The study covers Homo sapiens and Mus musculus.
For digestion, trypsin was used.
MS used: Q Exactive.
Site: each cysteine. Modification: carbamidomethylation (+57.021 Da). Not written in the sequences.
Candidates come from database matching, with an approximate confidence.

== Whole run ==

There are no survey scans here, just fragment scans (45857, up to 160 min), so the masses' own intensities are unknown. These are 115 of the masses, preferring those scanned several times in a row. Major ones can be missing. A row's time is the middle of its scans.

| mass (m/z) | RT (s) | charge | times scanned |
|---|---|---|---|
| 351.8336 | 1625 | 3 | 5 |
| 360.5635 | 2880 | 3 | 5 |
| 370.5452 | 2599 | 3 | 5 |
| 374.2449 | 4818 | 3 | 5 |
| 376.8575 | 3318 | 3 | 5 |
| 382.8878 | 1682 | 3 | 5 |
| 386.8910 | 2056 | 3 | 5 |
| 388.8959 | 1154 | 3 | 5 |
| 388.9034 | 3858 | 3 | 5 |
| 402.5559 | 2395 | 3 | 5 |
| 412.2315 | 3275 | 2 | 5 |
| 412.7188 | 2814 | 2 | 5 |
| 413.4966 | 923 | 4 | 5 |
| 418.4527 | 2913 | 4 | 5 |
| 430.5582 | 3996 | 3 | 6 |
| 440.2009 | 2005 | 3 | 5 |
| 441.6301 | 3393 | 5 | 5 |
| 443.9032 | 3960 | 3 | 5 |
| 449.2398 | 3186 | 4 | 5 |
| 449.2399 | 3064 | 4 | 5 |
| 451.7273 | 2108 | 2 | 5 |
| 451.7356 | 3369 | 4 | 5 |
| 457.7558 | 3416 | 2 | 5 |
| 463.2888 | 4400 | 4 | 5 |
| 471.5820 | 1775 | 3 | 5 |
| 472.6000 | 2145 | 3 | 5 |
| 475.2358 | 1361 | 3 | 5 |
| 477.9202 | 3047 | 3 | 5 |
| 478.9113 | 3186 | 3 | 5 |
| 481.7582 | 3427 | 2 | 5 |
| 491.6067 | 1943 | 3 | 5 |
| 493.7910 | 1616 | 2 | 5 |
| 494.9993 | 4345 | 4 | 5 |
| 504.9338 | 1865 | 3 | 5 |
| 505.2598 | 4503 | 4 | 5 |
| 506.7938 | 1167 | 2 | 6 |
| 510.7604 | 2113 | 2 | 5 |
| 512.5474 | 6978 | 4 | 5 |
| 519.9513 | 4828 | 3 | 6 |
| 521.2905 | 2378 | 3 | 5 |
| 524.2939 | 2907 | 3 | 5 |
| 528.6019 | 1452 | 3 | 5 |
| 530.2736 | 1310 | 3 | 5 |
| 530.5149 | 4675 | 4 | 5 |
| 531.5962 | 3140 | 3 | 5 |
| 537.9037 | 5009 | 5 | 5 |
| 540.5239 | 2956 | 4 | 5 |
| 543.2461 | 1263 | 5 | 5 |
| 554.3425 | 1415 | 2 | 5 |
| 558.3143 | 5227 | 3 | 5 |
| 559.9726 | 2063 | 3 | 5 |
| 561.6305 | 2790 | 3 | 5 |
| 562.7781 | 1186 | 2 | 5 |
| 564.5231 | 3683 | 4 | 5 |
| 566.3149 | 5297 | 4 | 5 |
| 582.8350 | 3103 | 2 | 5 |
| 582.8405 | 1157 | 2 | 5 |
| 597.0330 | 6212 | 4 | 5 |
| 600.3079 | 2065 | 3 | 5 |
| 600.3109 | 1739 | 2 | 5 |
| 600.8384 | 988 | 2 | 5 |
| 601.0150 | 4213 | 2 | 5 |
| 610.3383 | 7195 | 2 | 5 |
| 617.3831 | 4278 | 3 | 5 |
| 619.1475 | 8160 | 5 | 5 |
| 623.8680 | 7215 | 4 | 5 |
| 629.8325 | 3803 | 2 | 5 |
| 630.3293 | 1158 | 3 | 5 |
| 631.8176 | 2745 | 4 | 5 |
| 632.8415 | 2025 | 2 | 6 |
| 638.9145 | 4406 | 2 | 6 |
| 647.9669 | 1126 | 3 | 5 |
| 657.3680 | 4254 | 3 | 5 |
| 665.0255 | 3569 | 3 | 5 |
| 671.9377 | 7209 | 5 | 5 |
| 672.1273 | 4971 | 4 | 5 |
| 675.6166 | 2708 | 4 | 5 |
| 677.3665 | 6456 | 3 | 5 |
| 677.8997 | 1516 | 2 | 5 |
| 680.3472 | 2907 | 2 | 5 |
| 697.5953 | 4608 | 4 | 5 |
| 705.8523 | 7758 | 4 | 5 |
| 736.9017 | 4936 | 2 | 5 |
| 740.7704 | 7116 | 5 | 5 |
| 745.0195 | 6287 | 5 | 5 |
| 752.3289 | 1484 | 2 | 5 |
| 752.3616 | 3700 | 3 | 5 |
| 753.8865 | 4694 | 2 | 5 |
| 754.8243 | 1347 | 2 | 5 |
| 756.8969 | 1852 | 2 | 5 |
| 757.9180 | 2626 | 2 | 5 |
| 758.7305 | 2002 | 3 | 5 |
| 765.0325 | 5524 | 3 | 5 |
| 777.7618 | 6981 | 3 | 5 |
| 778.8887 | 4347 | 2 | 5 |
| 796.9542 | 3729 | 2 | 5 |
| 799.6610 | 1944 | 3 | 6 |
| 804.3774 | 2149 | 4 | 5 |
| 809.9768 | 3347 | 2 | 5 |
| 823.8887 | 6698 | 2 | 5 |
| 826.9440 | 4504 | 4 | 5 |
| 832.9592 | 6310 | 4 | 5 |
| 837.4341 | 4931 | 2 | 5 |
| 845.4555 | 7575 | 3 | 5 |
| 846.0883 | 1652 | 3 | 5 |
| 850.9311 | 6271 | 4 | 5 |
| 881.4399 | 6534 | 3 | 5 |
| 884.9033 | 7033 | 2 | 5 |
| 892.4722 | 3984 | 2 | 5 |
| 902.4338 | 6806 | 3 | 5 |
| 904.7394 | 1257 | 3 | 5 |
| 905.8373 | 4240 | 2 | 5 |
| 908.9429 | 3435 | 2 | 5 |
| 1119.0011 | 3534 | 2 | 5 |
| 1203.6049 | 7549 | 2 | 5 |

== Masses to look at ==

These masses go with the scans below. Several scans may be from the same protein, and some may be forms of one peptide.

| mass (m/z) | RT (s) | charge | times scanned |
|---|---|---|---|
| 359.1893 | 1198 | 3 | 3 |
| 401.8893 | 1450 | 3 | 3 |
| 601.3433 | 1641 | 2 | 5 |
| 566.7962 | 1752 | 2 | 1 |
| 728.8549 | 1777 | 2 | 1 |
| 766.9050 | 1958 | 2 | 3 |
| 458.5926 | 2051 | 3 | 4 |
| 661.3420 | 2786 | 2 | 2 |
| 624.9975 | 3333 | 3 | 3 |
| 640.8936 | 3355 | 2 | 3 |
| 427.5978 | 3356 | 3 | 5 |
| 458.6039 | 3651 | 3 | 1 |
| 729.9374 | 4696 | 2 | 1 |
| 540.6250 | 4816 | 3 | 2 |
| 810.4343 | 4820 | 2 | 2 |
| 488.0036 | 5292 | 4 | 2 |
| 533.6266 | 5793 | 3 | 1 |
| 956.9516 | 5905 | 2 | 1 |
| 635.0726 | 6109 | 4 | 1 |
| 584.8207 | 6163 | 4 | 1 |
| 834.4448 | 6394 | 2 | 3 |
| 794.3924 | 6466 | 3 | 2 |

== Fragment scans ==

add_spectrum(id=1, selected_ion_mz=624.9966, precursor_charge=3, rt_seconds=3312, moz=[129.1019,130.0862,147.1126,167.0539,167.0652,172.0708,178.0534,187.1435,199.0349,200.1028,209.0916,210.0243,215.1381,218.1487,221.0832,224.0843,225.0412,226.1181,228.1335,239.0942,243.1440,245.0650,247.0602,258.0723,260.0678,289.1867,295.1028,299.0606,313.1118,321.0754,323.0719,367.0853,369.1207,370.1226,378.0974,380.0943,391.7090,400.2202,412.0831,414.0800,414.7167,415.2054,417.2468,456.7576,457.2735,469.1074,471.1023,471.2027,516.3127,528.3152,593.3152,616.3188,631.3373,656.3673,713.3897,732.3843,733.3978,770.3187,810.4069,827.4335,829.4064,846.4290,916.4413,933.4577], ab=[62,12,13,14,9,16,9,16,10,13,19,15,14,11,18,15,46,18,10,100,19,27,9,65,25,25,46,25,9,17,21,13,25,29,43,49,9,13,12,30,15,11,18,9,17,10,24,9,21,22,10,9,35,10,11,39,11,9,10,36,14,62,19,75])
Match: no peptide assigned

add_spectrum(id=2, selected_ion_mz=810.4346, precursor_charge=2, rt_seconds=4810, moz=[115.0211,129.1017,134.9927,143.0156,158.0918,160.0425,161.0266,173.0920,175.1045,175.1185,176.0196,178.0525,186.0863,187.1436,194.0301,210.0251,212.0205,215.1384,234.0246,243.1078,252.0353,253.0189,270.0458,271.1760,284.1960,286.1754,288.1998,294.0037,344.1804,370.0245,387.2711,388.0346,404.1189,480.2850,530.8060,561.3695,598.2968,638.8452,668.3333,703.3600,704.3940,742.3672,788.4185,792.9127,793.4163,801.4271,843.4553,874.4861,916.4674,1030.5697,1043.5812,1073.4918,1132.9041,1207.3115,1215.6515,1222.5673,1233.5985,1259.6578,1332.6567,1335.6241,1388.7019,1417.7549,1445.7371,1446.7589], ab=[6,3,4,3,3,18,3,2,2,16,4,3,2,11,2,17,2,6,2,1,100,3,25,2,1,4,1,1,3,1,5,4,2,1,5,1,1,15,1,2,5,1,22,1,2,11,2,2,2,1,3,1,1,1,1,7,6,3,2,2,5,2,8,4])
Match: TIESETVRTSEVLR (prob. 99%)
From: Mitochondrial import inner membrane translocase subunit TIM44 (TIMM44, O43615)
Assignments:
y1-NH3: 158.0918
y1: 175.1185
a2: 187.1436
b2: 215.1384
y2-NH3: 271.1760
y2: 288.1998
b3: 344.1804
y3: 387.2711
y8++: 480.2850
y9++: 530.8060
y11++: 638.8452
y12++: 703.3600
y6: 704.3940
b7-H2O: 742.3672
precursor-H2O++: 801.4271
y7-NH3: 843.4553
b8: 916.4674
y9-NH3: 1043.5812
b11: 1233.5985
y11-NH3: 1259.6578
b12: 1332.6567
y12-NH3: 1388.7019
a13: 1417.7549
b13: 1445.7371

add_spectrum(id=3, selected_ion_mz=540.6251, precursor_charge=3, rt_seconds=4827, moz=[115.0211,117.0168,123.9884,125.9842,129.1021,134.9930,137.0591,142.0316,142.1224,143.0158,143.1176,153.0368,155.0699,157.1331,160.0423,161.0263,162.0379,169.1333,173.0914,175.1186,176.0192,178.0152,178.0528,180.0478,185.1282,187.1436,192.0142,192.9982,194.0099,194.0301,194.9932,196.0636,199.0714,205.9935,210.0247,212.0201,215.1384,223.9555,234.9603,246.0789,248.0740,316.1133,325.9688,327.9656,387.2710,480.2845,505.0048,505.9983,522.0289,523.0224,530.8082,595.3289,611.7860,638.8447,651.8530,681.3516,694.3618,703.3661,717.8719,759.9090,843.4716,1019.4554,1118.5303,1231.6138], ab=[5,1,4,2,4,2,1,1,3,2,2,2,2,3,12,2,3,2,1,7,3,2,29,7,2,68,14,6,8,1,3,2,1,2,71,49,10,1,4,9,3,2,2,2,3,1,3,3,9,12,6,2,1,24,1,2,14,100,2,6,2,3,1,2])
The same neutral mass as scan 2, at another charge and at about the same time. Shared peaks include scan 2's b2, y1, y3, y8++, y9++, y11++ and y12++.
Match: TIESETVRTSEVLR (prob. 99%)
From: Mitochondrial import inner membrane translocase subunit TIM44 (TIMM44, O43615)
Assignments:
y1: 175.1186
a2: 187.1436
b2: 215.1384
y3: 387.2710
y8++: 480.2845
y9++: 530.8082
y10++: 595.3289
y11++: 638.8447
y12-H2O++: 694.3618
y12++: 703.3661
y13++: 759.9090
y7-NH3: 843.4716

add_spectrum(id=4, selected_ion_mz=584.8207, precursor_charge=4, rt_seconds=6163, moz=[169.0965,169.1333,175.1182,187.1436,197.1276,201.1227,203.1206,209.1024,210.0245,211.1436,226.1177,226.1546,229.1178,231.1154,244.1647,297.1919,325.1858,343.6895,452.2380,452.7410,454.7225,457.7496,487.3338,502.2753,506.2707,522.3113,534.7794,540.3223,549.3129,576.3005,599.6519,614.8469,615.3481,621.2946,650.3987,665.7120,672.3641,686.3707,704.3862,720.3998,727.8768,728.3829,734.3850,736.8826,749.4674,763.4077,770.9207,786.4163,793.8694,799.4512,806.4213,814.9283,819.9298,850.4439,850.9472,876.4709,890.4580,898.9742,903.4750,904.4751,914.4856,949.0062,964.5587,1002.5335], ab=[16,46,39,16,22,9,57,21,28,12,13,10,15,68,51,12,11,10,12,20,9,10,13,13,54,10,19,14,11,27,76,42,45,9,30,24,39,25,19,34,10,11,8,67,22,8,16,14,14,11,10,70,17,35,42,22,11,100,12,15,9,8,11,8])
Match: VMIPVPAGVEDGQTVRMPVGKR (prob. 90%)
From: DnaJ homolog subfamily A member 3, mitochondrial (DNAJA3, Q96EY1)
Assignments:
internal PA: 169.0965
internal PV-CO: 169.1333
y1: 175.1182
internal PV: 197.1276
internal TV: 201.1227
a2: 203.1206
internal IP: 211.1436
internal PAG: 226.1177
internal VE: 229.1178
b2: 231.1154
internal VPAG: 325.1858
y9++: 522.3113
b5: 540.3223
y17+++: 599.6519
y11++: 614.8469
y11++ isotope: 615.3481
y12++: 672.3641
y13-H2O++: 727.8768
y13-H2O++ isotope: 728.3829
y13++: 736.8826
y14++: 786.4163
y15-NH3++: 806.4213
y15++: 814.9283
y16++: 850.4439
y16++ isotope: 850.9472
y17-NH3++: 890.4580
y17++: 898.9742

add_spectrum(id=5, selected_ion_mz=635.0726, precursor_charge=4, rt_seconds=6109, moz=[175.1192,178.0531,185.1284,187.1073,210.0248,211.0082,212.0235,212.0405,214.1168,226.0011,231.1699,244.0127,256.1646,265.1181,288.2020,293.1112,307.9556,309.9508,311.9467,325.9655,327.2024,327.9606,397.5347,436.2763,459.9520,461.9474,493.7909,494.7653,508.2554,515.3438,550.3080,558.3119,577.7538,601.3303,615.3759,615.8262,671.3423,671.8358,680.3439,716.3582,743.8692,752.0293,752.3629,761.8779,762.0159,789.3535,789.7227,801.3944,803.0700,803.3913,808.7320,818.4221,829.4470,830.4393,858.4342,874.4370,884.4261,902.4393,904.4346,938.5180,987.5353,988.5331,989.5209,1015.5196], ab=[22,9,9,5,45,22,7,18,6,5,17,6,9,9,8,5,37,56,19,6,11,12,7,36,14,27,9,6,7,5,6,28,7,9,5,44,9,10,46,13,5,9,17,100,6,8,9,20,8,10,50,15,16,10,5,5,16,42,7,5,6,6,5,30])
Match: LGLMRDDTIYEDEDVKEAIRR (prob. 99%)
From: Cytochrome b-c1 complex subunit 7 (UQCRB, P14927)
Assignments:
y1: 175.1192
internal AI: 185.1284
internal YE-CO: 265.1181
internal YE: 293.1112
y7++: 436.2763
y8++: 493.7909
y12+++: 508.2554
y4: 515.3438
y9++: 558.3119
y10++: 615.8262
y11-H2O++: 671.3423
y11-NH3++: 671.8358
y11++: 680.3439
y18+++: 752.0293
y18+++ isotope: 752.3629
y12++: 761.8779
y19+++: 789.7227
b7: 801.3944
y20+++: 808.7320
y13++: 818.4221
b8-H2O: 884.4261
b8: 902.4393
a9: 987.5353
a9 isotope: 988.5331
b9: 1015.5196

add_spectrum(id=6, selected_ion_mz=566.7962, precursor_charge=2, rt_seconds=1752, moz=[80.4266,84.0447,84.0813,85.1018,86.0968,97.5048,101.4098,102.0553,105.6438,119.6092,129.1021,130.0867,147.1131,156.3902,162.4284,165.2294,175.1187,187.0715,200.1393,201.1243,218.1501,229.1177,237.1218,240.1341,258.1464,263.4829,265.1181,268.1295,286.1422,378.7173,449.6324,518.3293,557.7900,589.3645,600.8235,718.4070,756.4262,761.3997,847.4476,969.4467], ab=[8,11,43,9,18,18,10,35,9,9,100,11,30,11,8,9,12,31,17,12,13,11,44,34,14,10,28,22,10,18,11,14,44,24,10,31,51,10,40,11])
Match: EGVEEAAKTAK (prob. 99%)
From: Mitochondrial import inner membrane translocase subunit TIM44 (TIMM44, O43615)
Assignments:
immonium E-H2O: 84.0447
immonium K-NH3: 84.0813
a1: 102.0553
y1-H2O: 129.1021
y1-NH3: 130.0867
y1: 147.1131
b2: 187.0715
y2-H2O: 200.1393
y2-NH3: 201.1243
y2: 218.1501
a3: 258.1464
b3-H2O: 268.1295
b3: 286.1422
y5: 518.3293
precursor-H2O++: 557.7900
y6: 589.3645
y7: 718.4070
y8: 847.4476
b10-NH3: 969.4467

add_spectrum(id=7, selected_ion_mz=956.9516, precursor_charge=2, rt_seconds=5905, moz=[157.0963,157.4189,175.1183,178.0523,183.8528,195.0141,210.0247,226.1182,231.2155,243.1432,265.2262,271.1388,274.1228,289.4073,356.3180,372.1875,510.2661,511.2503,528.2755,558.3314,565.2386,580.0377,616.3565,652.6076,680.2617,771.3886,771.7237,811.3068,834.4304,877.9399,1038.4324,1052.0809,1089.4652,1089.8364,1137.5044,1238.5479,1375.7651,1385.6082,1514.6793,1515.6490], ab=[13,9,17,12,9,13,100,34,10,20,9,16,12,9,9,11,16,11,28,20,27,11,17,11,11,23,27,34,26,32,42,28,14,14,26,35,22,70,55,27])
Match: GVNKEFTVNIMDTCER (prob. 99%)
From: DnaJ homolog subfamily A member 3, mitochondrial (DNAJA3, Q96EY1)
Assignments:
b2: 157.0963
y1: 175.1183
a3: 243.1432
b3: 271.1388
internal NKE: 372.1875
b5-H2O: 510.2661
b5-NH3: 511.2503
b5: 528.2755
y4: 565.2386
y5: 680.2617
y6: 811.3068
y8: 1038.4324
y9: 1137.5044
y10: 1238.5479
y11: 1385.6082

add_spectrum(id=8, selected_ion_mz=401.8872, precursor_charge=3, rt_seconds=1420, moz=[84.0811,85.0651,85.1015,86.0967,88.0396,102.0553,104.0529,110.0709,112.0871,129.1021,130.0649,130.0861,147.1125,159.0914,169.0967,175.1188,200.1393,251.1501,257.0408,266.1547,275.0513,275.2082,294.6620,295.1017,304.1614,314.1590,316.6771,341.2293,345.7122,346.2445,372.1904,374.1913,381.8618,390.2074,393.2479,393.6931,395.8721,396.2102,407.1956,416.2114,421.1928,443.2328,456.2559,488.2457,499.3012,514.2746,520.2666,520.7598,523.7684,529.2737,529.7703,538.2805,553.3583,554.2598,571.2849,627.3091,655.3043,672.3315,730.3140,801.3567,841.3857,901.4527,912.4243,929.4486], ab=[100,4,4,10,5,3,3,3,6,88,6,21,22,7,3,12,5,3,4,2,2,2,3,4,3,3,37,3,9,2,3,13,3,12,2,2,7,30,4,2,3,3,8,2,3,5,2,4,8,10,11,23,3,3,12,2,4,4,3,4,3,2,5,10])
Match: KEREEWAKK (prob. 99%)
From: Cytochrome b-c1 complex subunit 7 (UQCRB, P14927)
Assignments:
immonium K-NH3: 84.0811
immonium E: 102.0553
immonium R-NH3: 112.0871
y1-H2O: 129.1021
y1-NH3: 130.0861
y1: 147.1125
immonium W: 159.0914
y2: 275.2082
y3: 346.2445
precursor-NH3+++: 396.2102
b6-NH3++: 421.1928
b8-H2O++: 520.2666
b8-NH3++: 520.7598
b8++: 529.2737
y8-NH3++: 529.7703
y8++: 538.2805
b5-NH3: 655.3043
b5: 672.3315
b6-NH3: 841.3857
a7: 901.4527
b7-NH3: 912.4243
b7: 929.4486

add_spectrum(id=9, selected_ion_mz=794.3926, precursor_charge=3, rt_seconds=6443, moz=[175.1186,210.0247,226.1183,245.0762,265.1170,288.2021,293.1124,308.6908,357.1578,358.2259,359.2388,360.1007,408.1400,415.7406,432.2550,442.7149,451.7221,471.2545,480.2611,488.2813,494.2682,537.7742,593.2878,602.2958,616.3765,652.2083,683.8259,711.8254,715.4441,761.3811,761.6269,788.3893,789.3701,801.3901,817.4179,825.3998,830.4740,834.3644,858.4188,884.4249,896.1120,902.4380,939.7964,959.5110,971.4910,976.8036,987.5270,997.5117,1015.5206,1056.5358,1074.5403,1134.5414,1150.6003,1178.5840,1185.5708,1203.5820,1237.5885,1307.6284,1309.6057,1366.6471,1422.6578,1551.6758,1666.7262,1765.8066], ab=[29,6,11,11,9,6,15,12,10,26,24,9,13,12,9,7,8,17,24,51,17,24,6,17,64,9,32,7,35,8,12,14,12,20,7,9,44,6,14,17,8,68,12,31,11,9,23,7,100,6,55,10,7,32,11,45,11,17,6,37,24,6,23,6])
Against scan 5, the neutral mass is about 156.11 Da lighter. Shared peaks include scan 5's b7, b8, b9 and y1. Moved by the same mass, divided by the ion's charge: that scan's y4 to 359.2388 (y3 here), y7++ to 358.2259 (y6++ here), y8++ to 415.7406 (y7++ here), y9++ to 480.2611 (y8++ here), y10++ to 537.7742 (y9++ here).
Match: LGLMRDDTIYEDEDVKEAIR (prob. 99%)
From: Cytochrome b-c1 complex subunit 7 (UQCRB, P14927)
Assignments:
y1: 175.1186
internal ED: 245.0762
internal YE-CO: 265.1170
y2: 288.2021
internal YE: 293.1124
y5++: 308.6908
y6++: 358.2259
y3: 359.2388
internal DED: 360.1007
internal YED: 408.1400
y7++: 415.7406
b8-H2O++: 442.7149
b8++: 451.7221
y4-NH3: 471.2545
y8++: 480.2611
y4: 488.2813
y9++: 537.7742
y10-H2O++: 593.2878
y10++: 602.2958
y5: 616.3765
y11++: 683.8259
b12++: 711.8254
y6: 715.4441
precursor-H2O+++: 788.3893
b7: 801.3901
y7: 830.4740
b8-H2O: 884.4249
b8: 902.4380
y8: 959.5110
a9: 987.5270
b9-H2O: 997.5117
b9: 1015.5206
y9-H2O: 1056.5358
y9: 1074.5403
y19++: 1134.5414
b10: 1178.5840
y10-H2O: 1185.5708
y10: 1203.5820
b11: 1307.6284
y11: 1366.6471
b12: 1422.6578
b14: 1666.7262

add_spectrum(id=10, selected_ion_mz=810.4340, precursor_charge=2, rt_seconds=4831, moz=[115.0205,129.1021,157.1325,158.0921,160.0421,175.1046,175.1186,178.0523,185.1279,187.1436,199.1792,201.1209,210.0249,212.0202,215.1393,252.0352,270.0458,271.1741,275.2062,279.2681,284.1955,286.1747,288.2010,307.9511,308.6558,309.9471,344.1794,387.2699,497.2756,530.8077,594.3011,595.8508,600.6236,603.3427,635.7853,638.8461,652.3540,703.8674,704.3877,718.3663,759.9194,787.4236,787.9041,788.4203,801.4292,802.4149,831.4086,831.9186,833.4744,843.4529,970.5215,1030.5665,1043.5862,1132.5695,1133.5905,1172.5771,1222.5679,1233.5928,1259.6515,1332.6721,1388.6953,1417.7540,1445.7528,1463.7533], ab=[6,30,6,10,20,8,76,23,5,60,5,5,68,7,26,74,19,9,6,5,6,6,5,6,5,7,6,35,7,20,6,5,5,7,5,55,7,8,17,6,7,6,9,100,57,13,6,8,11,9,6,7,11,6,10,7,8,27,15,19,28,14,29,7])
The same neutral mass as scan 3, at another charge and at about the same time. Recurring here: scan 3's b2, y1, y3, y9++, y11++ and y13++.
Match: TIESETVRTSEVLR (prob. 99%)
From: Mitochondrial import inner membrane translocase subunit TIM44 (TIMM44, O43615)
Assignments:
y1-NH3: 158.0921
y1: 175.1186
a2: 187.1436
internal TV: 201.1209
b2: 215.1393
y2-NH3: 271.1741
y2: 288.2010
b3: 344.1794
y3: 387.2699
y9++: 530.8077
y5: 603.3427
y11++: 638.8461
y6: 704.3877
y13++: 759.9194
precursor-H2O++: 801.4292
y7-NH3: 843.4529
y9-NH3: 1043.5862
b11: 1233.5928
y11-NH3: 1259.6515
b12: 1332.6721
y12-NH3: 1388.6953
a13: 1417.7540
b13: 1445.7528

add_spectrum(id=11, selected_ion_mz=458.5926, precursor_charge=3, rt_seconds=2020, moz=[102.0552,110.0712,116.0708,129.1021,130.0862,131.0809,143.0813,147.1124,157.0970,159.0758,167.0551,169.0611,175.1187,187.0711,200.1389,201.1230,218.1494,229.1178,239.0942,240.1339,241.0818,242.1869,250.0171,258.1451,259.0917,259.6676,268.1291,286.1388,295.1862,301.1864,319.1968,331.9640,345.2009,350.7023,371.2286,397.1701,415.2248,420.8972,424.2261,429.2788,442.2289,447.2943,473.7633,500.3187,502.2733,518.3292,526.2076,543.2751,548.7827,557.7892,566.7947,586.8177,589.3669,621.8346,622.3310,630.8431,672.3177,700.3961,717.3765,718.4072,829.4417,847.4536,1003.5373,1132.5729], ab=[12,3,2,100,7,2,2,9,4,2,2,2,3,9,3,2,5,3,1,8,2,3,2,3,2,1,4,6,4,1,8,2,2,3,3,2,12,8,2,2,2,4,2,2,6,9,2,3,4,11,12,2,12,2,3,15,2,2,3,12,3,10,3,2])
Compared with scan 6, this peptide measures about 241.18 Da heavier. The peaks in common include that scan's y1, y2, y5, y6, y7 and y8.
Match: IKEGVEEAAKTAK (prob. 99%)
From: Mitochondrial import inner membrane translocase subunit TIM44 (TIMM44, O43615)
Assignments:
immonium E: 102.0552
y1-H2O: 129.1021
y1-NH3: 130.0862
internal AA: 143.0813
y1: 147.1124
internal GV: 157.0970
internal EG-CO: 159.0758
internal EG-H2O: 169.0611
internal EG: 187.0711
y2-H2O: 200.1389
y2-NH3: 201.1230
y2: 218.1494
internal VE: 229.1178
internal KE-H2O: 240.1339
internal EE-H2O: 241.0818
b2: 242.1869
internal KE: 258.1451
internal EE: 259.0917
y5++: 259.6676
internal EGV-H2O: 268.1291
internal EGV: 286.1388
y6++: 295.1862
y3-H2O: 301.1864
y3: 319.1968
y7-H2O++: 350.7023
b3: 371.2286
y8-H2O++: 415.2248
y12+++: 420.8972
y8++: 424.2261
y4-H2O: 429.2788
y4: 447.2943
y9++: 473.7633
y5-H2O: 500.3187
y10++: 502.2733
y5: 518.3292
y11-H2O++: 557.7892
y11++: 566.7947
y6: 589.3669
y12-H2O++: 621.8346
y12-NH3++: 622.3310
y12++: 630.8431
y7-H2O: 700.3961
y7: 718.4072
y8-H2O: 829.4417
y8: 847.4536
y10: 1003.5373
y11: 1132.5729

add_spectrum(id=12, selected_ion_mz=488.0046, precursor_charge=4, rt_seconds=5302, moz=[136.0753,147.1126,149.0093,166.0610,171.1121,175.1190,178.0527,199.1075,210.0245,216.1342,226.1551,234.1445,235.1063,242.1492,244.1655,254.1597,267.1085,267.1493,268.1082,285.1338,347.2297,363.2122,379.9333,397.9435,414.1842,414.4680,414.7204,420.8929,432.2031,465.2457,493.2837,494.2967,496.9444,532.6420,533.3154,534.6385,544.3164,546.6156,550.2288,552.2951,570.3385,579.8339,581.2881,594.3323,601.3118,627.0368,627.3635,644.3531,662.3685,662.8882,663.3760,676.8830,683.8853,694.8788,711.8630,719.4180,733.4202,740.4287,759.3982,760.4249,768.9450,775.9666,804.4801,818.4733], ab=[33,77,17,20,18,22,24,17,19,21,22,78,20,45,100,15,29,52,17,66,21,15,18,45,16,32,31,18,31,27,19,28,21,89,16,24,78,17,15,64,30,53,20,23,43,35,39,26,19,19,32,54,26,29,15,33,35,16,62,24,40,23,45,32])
Match: FFHETEAPRPKDFLSK (prob. 98%)
From: NADH dehydrogenase [ubiquinone] 1 alpha subcomplex subunit 6 (NDUFA6, P56556)
Assignments:
y1: 147.1126
y2-H2O: 216.1342
y2: 234.1445
a2: 267.1493
y3: 347.2297
y9+++: 363.2122
y14++++: 414.4680
y14++++ isotope: 414.7204
b3: 432.2031
y4: 494.2967
y9++: 544.3164
y10++: 579.8339
internal PRPKD: 594.3323
y15+++: 601.3118
y11++: 644.3531
y12++: 694.8788
y13++: 759.3982

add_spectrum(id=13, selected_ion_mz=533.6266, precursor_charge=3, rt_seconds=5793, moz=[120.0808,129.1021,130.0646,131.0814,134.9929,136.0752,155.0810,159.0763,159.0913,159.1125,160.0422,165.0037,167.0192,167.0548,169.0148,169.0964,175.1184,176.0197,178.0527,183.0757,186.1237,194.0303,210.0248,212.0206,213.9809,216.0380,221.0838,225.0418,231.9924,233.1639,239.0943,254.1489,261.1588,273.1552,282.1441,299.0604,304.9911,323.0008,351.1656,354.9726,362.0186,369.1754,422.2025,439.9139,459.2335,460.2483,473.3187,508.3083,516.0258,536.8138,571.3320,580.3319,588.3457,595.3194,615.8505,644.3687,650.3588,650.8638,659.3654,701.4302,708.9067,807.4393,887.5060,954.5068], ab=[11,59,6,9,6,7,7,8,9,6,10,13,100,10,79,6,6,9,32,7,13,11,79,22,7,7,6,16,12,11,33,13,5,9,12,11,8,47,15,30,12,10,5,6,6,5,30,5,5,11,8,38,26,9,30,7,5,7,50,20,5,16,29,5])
Match: [Gln->pyro-Glu]-QAVSASGKWLDGIRK (prob. 99%)
From: Cytochrome b-c1 complex subunit 7 (UQCRB, P14927)
Assignments:
y1-H2O: 129.1021
a2: 155.0810
immonium W: 159.0913
b2: 183.0757
a3: 254.1489
internal SGK: 273.1552
b3: 282.1441
b4-H2O: 351.1656
b4: 369.1754
b5-H2O: 422.2025
y12+++: 439.9139
internal SGKW: 459.2335
y4: 473.3187
y8++: 508.3083
y9++: 536.8138
y10-H2O++: 571.3320
y10++: 580.3319
y5: 588.3457
y11++: 615.8505
y12-H2O++: 650.3588
y12-H2O++ isotope: 650.8638
y12++: 659.3654
y6: 701.4302
y13++: 708.9067
y7: 887.5060

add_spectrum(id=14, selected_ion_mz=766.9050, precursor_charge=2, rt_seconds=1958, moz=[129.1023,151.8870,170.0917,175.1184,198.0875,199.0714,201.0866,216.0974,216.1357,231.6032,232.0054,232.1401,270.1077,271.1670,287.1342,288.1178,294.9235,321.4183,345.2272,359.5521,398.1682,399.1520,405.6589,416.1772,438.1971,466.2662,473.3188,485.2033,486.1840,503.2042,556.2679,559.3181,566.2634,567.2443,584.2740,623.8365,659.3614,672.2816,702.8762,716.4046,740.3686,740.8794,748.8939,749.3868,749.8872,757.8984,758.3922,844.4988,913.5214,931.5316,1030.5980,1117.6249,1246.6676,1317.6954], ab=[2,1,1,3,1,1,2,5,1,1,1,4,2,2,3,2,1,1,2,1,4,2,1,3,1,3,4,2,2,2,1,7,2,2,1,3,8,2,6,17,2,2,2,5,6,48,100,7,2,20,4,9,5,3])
Match: QSAESVSKGGEKLGR (prob. 99%)
From: Mitochondrial import inner membrane translocase subunit TIM44 (TIMM44, O43615)
Assignments:
y1: 175.1184
b2-H2O: 198.0875
b2-NH3: 199.0714
internal AE: 201.0866
b2: 216.0974
internal SK: 216.1357
y2: 232.1401
b3-NH3: 270.1077
b3: 287.1342
internal SAE: 288.1178
y3: 345.2272
b4-H2O: 398.1682
b4-NH3: 399.1520
b4: 416.1772
y9++: 466.2662
y4: 473.3188
b5-H2O: 485.2033
b5-NH3: 486.1840
b5: 503.2042
y11++: 559.3181
y12++: 623.8365
y13++: 659.3614
b7-NH3: 672.2816
y14++: 702.8762
y7: 716.4046
precursor-H2O++: 757.8984
precursor-NH3++: 758.3922
y8: 844.4988
y9-H2O: 913.5214
y9: 931.5316
y10: 1030.5980
y11: 1117.6249
y12: 1246.6676
y13: 1317.6954

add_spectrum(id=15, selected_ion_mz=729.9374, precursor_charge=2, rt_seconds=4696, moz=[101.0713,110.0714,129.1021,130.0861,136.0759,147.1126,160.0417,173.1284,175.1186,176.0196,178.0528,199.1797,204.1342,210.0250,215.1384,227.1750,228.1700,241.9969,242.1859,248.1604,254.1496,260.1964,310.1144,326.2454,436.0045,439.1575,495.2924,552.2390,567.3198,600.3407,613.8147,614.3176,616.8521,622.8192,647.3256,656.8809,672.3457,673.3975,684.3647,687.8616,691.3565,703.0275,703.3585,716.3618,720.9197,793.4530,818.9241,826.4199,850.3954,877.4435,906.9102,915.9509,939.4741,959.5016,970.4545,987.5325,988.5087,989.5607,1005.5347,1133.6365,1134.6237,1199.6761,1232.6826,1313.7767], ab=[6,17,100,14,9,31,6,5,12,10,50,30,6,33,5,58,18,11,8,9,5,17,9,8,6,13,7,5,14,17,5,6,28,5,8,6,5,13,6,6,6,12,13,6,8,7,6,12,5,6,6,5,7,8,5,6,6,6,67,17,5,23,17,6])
Match: ILVKPDRTFEIK (prob. 99%)
From: Large ribosomal subunit protein uL11m (MRPL11, Q9Y3B7)
Assignments:
y1-H2O: 129.1021
y1-NH3: 130.0861
y1: 147.1126
a2: 199.1797
b2: 227.1750
internal VK: 228.1700
y2-H2O: 242.1859
y2: 260.1964
b3: 326.2454
y9++: 567.3198
b10++: 600.3407
y10++: 616.8521
b11++: 656.8809
y11++: 673.3975
y6: 793.4530
y8-H2O: 987.5325
y8-NH3: 988.5087
y8: 1005.5347
y9: 1133.6365
b10: 1199.6761
y10: 1232.6826

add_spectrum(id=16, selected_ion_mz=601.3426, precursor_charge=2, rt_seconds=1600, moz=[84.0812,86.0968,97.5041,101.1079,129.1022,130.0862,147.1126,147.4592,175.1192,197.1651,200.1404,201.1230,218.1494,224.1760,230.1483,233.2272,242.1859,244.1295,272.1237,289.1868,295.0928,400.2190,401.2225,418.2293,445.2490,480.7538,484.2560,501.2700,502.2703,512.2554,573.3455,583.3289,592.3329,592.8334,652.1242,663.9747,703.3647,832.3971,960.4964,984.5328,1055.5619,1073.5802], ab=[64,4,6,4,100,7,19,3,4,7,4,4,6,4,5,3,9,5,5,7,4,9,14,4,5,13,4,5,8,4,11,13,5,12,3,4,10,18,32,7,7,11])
Match: KIKEGVEEAAK (prob. 99%)
From: Mitochondrial import inner membrane translocase subunit TIM44 (TIMM44, O43615)
Assignments:
immonium K-NH3: 84.0812
immonium L/I: 86.0968
a1: 101.1079
y1-H2O: 129.1022
y1-NH3: 130.0862
y1: 147.1126
y2-H2O: 200.1404
y2-NH3: 201.1230
y2: 218.1494
b2-H2O: 224.1760
b2: 242.1859
internal EAA: 272.1237
y3: 289.1868
y4-H2O: 400.2190
y4: 418.2293
y9++: 480.7538
b9-NH3++: 484.2560
precursor-H2O++: 592.3329
precursor-NH3++: 592.8334
y7: 703.3647
y8: 832.3971
y9: 960.4964
b9: 984.5328
b10: 1055.5619
y10: 1073.5802

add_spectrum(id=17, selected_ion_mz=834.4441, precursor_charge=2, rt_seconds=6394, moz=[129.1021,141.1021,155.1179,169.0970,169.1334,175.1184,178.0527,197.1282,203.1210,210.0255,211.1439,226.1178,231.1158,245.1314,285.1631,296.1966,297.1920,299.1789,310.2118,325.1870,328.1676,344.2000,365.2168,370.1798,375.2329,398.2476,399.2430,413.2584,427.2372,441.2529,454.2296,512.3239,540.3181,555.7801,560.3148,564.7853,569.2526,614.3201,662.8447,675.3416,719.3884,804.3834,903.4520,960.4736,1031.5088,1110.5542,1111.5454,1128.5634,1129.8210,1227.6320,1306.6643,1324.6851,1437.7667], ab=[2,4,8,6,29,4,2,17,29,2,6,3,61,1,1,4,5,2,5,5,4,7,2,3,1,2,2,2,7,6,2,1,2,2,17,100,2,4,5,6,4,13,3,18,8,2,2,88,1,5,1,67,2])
Against scan 4, this peptide measures about 668.38 Da lighter. Shared peaks include scan 4's b2, b5 and y1. Shifted by that mass, divided by the ion's charge: scan 4's y17++ to 564.7853 (y11++ here).
Match: VMIPVPAGVEDGQTVR (prob. 99%)
From: DnaJ homolog subfamily A member 3, mitochondrial (DNAJA3, Q96EY1)
Assignments:
internal PA-CO: 141.1021
internal PA: 169.0970
internal PV-CO: 169.1334
y1: 175.1184
internal PV: 197.1282
a2: 203.1210
internal IP: 211.1439
internal PAG: 226.1178
b2: 231.1158
internal MI: 245.1314
internal IPV: 310.2118
internal VPAG: 325.1870
b3: 344.2000
internal PVPA: 365.2168
y3: 375.2329
a4: 413.2584
b4: 441.2529
internal PAGVE: 454.2296
a5: 512.3239
b5: 540.3181
y11-H2O++: 555.7801
y5: 560.3148
y11++: 564.7853
internal PAGVED: 569.2526
y12++: 614.3201
y13++: 662.8447
y6: 675.3416
y14++: 719.3884
y7: 804.3834
y8: 903.4520
y9: 960.4736
y10: 1031.5088
y11-H2O: 1110.5542
y11-NH3: 1111.5454
y11: 1128.5634
y12: 1227.6320
y13-H2O: 1306.6643
y13: 1324.6851
y14: 1437.7667

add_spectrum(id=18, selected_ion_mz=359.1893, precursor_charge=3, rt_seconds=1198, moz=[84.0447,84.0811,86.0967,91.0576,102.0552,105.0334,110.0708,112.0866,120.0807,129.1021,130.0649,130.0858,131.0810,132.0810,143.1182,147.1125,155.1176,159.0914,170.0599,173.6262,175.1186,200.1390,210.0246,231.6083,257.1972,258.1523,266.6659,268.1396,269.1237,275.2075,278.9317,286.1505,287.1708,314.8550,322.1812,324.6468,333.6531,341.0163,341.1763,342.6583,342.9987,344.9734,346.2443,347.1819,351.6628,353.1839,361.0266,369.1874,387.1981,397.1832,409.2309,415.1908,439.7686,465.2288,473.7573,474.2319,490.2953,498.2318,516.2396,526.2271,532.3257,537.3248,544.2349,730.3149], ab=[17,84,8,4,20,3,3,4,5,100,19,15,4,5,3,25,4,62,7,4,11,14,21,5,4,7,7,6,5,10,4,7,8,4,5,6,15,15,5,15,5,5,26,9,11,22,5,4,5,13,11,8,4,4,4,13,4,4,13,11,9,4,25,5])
Relative to scan 8, this peptide measures about 128.09 Da lighter. Recurring here: scan 8's y1, y2 and y3. Shifted by that mass, divided by the ion's charge: scan 8's b5 to 544.2349 (b4 here), b8++ to 465.2288 (b7++ here).
Match: EREEWAKK (prob. 99%)
From: Cytochrome b-c1 complex subunit 7 (UQCRB, P14927)
Assignments:
immonium E-H2O: 84.0447
immonium K-NH3: 84.0811
a1: 102.0552
immonium R-NH3: 112.0866
y1-H2O: 129.1021
y1-NH3: 130.0858
y1: 147.1125
immonium W: 159.0914
y3++: 173.6262
y2-H2O: 257.1972
a2: 258.1523
y4++: 266.6659
b2-H2O: 268.1396
b2-NH3: 269.1237
y2: 275.2075
b2: 286.1505
y5-H2O++: 322.1812
y3: 346.2443
precursor-H2O+++: 353.1839
a3: 387.1981
b3-H2O: 397.1832
b3: 415.1908
b7++: 465.2288
y7++: 473.7573
a4: 516.2396
b4-H2O: 526.2271
y4: 532.3257
b4: 544.2349
b5: 730.3149

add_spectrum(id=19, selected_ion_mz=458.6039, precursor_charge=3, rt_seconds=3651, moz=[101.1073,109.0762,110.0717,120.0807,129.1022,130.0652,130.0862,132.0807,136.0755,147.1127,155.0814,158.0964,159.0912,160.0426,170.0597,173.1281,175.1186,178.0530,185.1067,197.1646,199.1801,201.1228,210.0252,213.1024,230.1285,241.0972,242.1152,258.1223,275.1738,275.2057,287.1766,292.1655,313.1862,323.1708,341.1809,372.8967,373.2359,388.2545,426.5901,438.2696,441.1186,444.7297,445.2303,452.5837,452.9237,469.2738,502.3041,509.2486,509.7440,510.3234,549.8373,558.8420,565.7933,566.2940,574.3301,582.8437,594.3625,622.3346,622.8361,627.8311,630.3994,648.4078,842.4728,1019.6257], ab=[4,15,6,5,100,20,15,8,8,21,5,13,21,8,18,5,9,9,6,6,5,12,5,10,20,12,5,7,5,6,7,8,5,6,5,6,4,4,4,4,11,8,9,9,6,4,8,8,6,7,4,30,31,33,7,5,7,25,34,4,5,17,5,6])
Match: WAPGSVKPIYKK (prob. 99%)
From: Large ribosomal subunit protein mL66 (MRPS18A, Q9NVS2)
Assignments:
immonium K: 101.1073
y1-H2O: 129.1022
y1-NH3: 130.0862
immonium Y: 136.0755
y1: 147.1127
immonium W: 159.0912
a2: 230.1285
internal PGS: 242.1152
b2: 258.1223
y2: 275.2057
internal PGSV: 341.1809
y10+++: 372.8967
y3: 438.2696
precursor-NH3+++: 452.9237
internal PGSVK: 469.2738
internal KPIY: 502.3041
y9++: 510.3234
y10-H2O++: 549.8373
y10++: 558.8420
y11++: 594.3625
y5: 648.4078
y9: 1019.6257

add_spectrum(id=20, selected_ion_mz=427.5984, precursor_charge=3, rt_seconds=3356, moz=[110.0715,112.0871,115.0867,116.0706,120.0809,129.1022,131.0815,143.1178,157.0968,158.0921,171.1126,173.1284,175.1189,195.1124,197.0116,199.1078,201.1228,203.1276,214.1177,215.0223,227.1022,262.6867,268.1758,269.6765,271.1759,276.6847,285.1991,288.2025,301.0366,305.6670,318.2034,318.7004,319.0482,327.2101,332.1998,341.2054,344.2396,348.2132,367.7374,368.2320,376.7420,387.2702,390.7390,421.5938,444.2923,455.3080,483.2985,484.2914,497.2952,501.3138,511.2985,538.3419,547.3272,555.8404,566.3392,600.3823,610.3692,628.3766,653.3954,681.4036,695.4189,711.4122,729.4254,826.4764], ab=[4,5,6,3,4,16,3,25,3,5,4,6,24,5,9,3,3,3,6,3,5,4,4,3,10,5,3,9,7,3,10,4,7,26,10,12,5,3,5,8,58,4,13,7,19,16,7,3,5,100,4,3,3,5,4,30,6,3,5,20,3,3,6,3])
Match: GLRKPEVGGVIR (prob. 99%)
From: Large ribosomal subunit protein uL11m (MRPL11, Q9Y3B7)
Assignments:
immonium R-NH3: 112.0871
internal VG-CO: 129.1022
a2: 143.1178
internal VG: 157.0968
y1-NH3: 158.0921
b2: 171.1126
y1: 175.1189
internal PE-CO: 199.1078
internal VGG: 214.1177
internal PE: 227.1022
y2-NH3: 271.1759
b5++: 276.6847
y2: 288.2025
b3: 327.2101
b6-H2O++: 332.1998
b6++: 341.2054
y3: 387.2702
b7++: 390.7390
precursor-H2O+++: 421.5938
y4: 444.2923
b4: 455.3080
y5-NH3: 484.2914
b10++: 497.2952
y5: 501.3138
internal RKPE: 511.2985
y10-NH3++: 547.3272
y10++: 555.8404
y6: 600.3823
b6: 681.4036
y7-H2O: 711.4122
y7: 729.4254
y8: 826.4764

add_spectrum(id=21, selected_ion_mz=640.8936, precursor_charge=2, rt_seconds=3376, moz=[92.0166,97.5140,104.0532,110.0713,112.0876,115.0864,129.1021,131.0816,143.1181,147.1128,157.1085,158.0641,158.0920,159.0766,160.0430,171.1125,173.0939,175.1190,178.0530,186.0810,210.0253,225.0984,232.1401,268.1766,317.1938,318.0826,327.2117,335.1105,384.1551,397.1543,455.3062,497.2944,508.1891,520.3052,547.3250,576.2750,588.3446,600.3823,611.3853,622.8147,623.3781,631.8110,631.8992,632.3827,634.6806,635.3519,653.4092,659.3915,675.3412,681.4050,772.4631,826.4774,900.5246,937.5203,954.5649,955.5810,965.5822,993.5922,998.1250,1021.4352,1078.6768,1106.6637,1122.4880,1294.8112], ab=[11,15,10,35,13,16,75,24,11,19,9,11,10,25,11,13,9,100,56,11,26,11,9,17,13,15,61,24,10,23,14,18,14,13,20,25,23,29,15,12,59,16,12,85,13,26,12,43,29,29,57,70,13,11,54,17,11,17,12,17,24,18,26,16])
The same neutral mass as scan 20, in a different charge state and at about the same time. The peaks in common include scan 20's b2, b3, b4, b6, b10++, y1, y6 and y8.
Match: GLRKPEVGGVIR (prob. 99%)
From: Large ribosomal subunit protein uL11m (MRPL11, Q9Y3B7)
Assignments:
immonium R-NH3: 112.0876
a2: 143.1181
y1-H2O: 157.1085
y1-NH3: 158.0920
b2: 171.1125
y1: 175.1190
b3: 327.2117
b4: 455.3062
b10++: 497.2944
y10-NH3++: 547.3250
y6: 600.3823
precursor-NH3++: 632.3827
a6: 653.4092
b6: 681.4050
y8: 826.4774
y9: 954.5649
a10: 965.5822
b10: 993.5922
a11: 1078.6768
b11: 1106.6637

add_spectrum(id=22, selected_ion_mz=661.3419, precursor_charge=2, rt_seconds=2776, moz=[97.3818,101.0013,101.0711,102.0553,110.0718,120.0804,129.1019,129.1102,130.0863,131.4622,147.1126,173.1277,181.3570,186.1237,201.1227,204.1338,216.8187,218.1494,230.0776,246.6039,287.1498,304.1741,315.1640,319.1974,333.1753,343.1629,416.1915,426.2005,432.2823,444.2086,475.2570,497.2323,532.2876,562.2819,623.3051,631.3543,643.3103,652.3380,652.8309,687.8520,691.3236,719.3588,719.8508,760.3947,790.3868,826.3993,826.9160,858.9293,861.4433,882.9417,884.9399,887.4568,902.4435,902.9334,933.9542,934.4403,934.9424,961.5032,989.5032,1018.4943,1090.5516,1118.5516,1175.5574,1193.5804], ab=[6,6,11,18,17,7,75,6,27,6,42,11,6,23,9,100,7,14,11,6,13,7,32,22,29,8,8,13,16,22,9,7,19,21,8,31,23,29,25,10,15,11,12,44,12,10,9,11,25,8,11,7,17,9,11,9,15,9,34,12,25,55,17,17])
Match: FREVVETQEGK (prob. 99%)
From: Large ribosomal subunit protein mL66 (MRPS18A, Q9NVS2)
Assignments:
immonium Q: 101.0711
immonium E: 102.0553
immonium F: 120.0804
y1-H2O: 129.1019
y1-NH3: 130.0863
y1: 147.1126
y2-H2O: 186.1237
y2: 204.1338
b2-NH3: 287.1498
b2: 304.1741
y3-H2O: 315.1640
y3: 333.1753
b3-NH3: 416.1915
y4-NH3: 444.2086
b4: 532.2876
y5: 562.2819
b5: 631.3543
precursor-H2O++: 652.3380
precursor-NH3++: 652.8309
y6: 691.3236
b6: 760.3947
y7: 790.3868
b7: 861.4433
a8: 961.5032
b8: 989.5032
y9: 1018.4943
a9: 1090.5516
b9: 1118.5516
b10: 1175.5574

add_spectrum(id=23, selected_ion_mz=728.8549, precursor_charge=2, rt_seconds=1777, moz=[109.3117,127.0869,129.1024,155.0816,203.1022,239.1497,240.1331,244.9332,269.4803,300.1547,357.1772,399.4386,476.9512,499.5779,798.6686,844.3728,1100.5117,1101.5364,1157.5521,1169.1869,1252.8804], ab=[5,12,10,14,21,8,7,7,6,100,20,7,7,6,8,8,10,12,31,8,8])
Match: KQPGGQSSTASAGPPS (prob. 60%)
From: Pancreatic progenitor cell differentiation and proliferation factor (PPDPF, Q9H3Y8), if the peptide is right
Assignments:
internal PG-CO: 127.0869
internal PG: 155.0816
y2: 203.1022
b2-H2O: 239.1497
b2-NH3: 240.1331
y3: 300.1547
y4: 357.1772
b13: 1157.5521

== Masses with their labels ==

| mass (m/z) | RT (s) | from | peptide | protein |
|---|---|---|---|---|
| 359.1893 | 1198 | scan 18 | EREEWAKK | UQCRB |
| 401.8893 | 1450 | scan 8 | KEREEWAKK | UQCRB |
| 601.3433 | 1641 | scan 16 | KIKEGVEEAAK | TIMM44 |
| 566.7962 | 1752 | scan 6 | EGVEEAAKTAK | TIMM44 |
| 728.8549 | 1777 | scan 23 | KQPGGQSSTASAGPPS (uncertain) | PPDPF, if the peptide is right |
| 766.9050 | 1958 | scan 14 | QSAESVSKGGEKLGR | TIMM44 |
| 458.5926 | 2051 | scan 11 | IKEGVEEAAKTAK | TIMM44 |
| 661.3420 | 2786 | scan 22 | FREVVETQEGK | MRPS18A |
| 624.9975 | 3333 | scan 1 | no label | - |
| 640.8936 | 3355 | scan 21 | GLRKPEVGGVIR | MRPL11 |
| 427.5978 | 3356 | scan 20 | GLRKPEVGGVIR | MRPL11 |
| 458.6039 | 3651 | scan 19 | WAPGSVKPIYKK | MRPS18A |
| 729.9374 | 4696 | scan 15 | ILVKPDRTFEIK | MRPL11 |
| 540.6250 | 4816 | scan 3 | TIESETVRTSEVLR | TIMM44 |
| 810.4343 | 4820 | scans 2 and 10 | TIESETVRTSEVLR | TIMM44 |
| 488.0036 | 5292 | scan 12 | FFHETEAPRPKDFLSK | NDUFA6 |
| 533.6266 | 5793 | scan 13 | [Gln->pyro-Glu]-QAVSASGKWLDGIRK | UQCRB |
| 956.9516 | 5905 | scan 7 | GVNKEFTVNIMDTCER | DNAJA3 |
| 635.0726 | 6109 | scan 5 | LGLMRDDTIYEDEDVKEAIRR | UQCRB |
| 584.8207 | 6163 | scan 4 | VMIPVPAGVEDGQTVRMPVGKR | DNAJA3 |
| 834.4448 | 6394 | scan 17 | VMIPVPAGVEDGQTVR | DNAJA3 |
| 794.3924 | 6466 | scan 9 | LGLMRDDTIYEDEDVKEAIR | UQCRB |

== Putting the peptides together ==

- Scans 2, 3, 6, 10, 11, 14 and 16: 5 peptides of Mitochondrial import inner membrane translocase subunit TIM44 (TIMM44, O43615). These scans cover residues 106-119 and 144-172 of its 452 residues.
- Scans 4, 7 and 17: 3 peptides of DnaJ homolog subfamily A member 3, mitochondrial (DNAJA3, Q96EY1). These scans cover residues 223-238 and 304-325 of its 480 residues.
- Scans 5, 8, 9, 13 and 18: 5 peptides of Cytochrome b-c1 complex subunit 7 (UQCRB, P14927). These scans cover residues 5-19, 30-50 and 103-111 of its 111 residues.
- Scans 15, 20 and 21: 2 peptides of Large ribosomal subunit protein uL11m (MRPL11, Q9Y3B7). These scans cover residues 10-21 and 70-81 of its 192 residues.
- Scans 19 and 22: 2 peptides of Large ribosomal subunit protein mL66 (MRPS18A, Q9NVS2). These scans cover residues 35-45 and 154-165 of its 196 residues.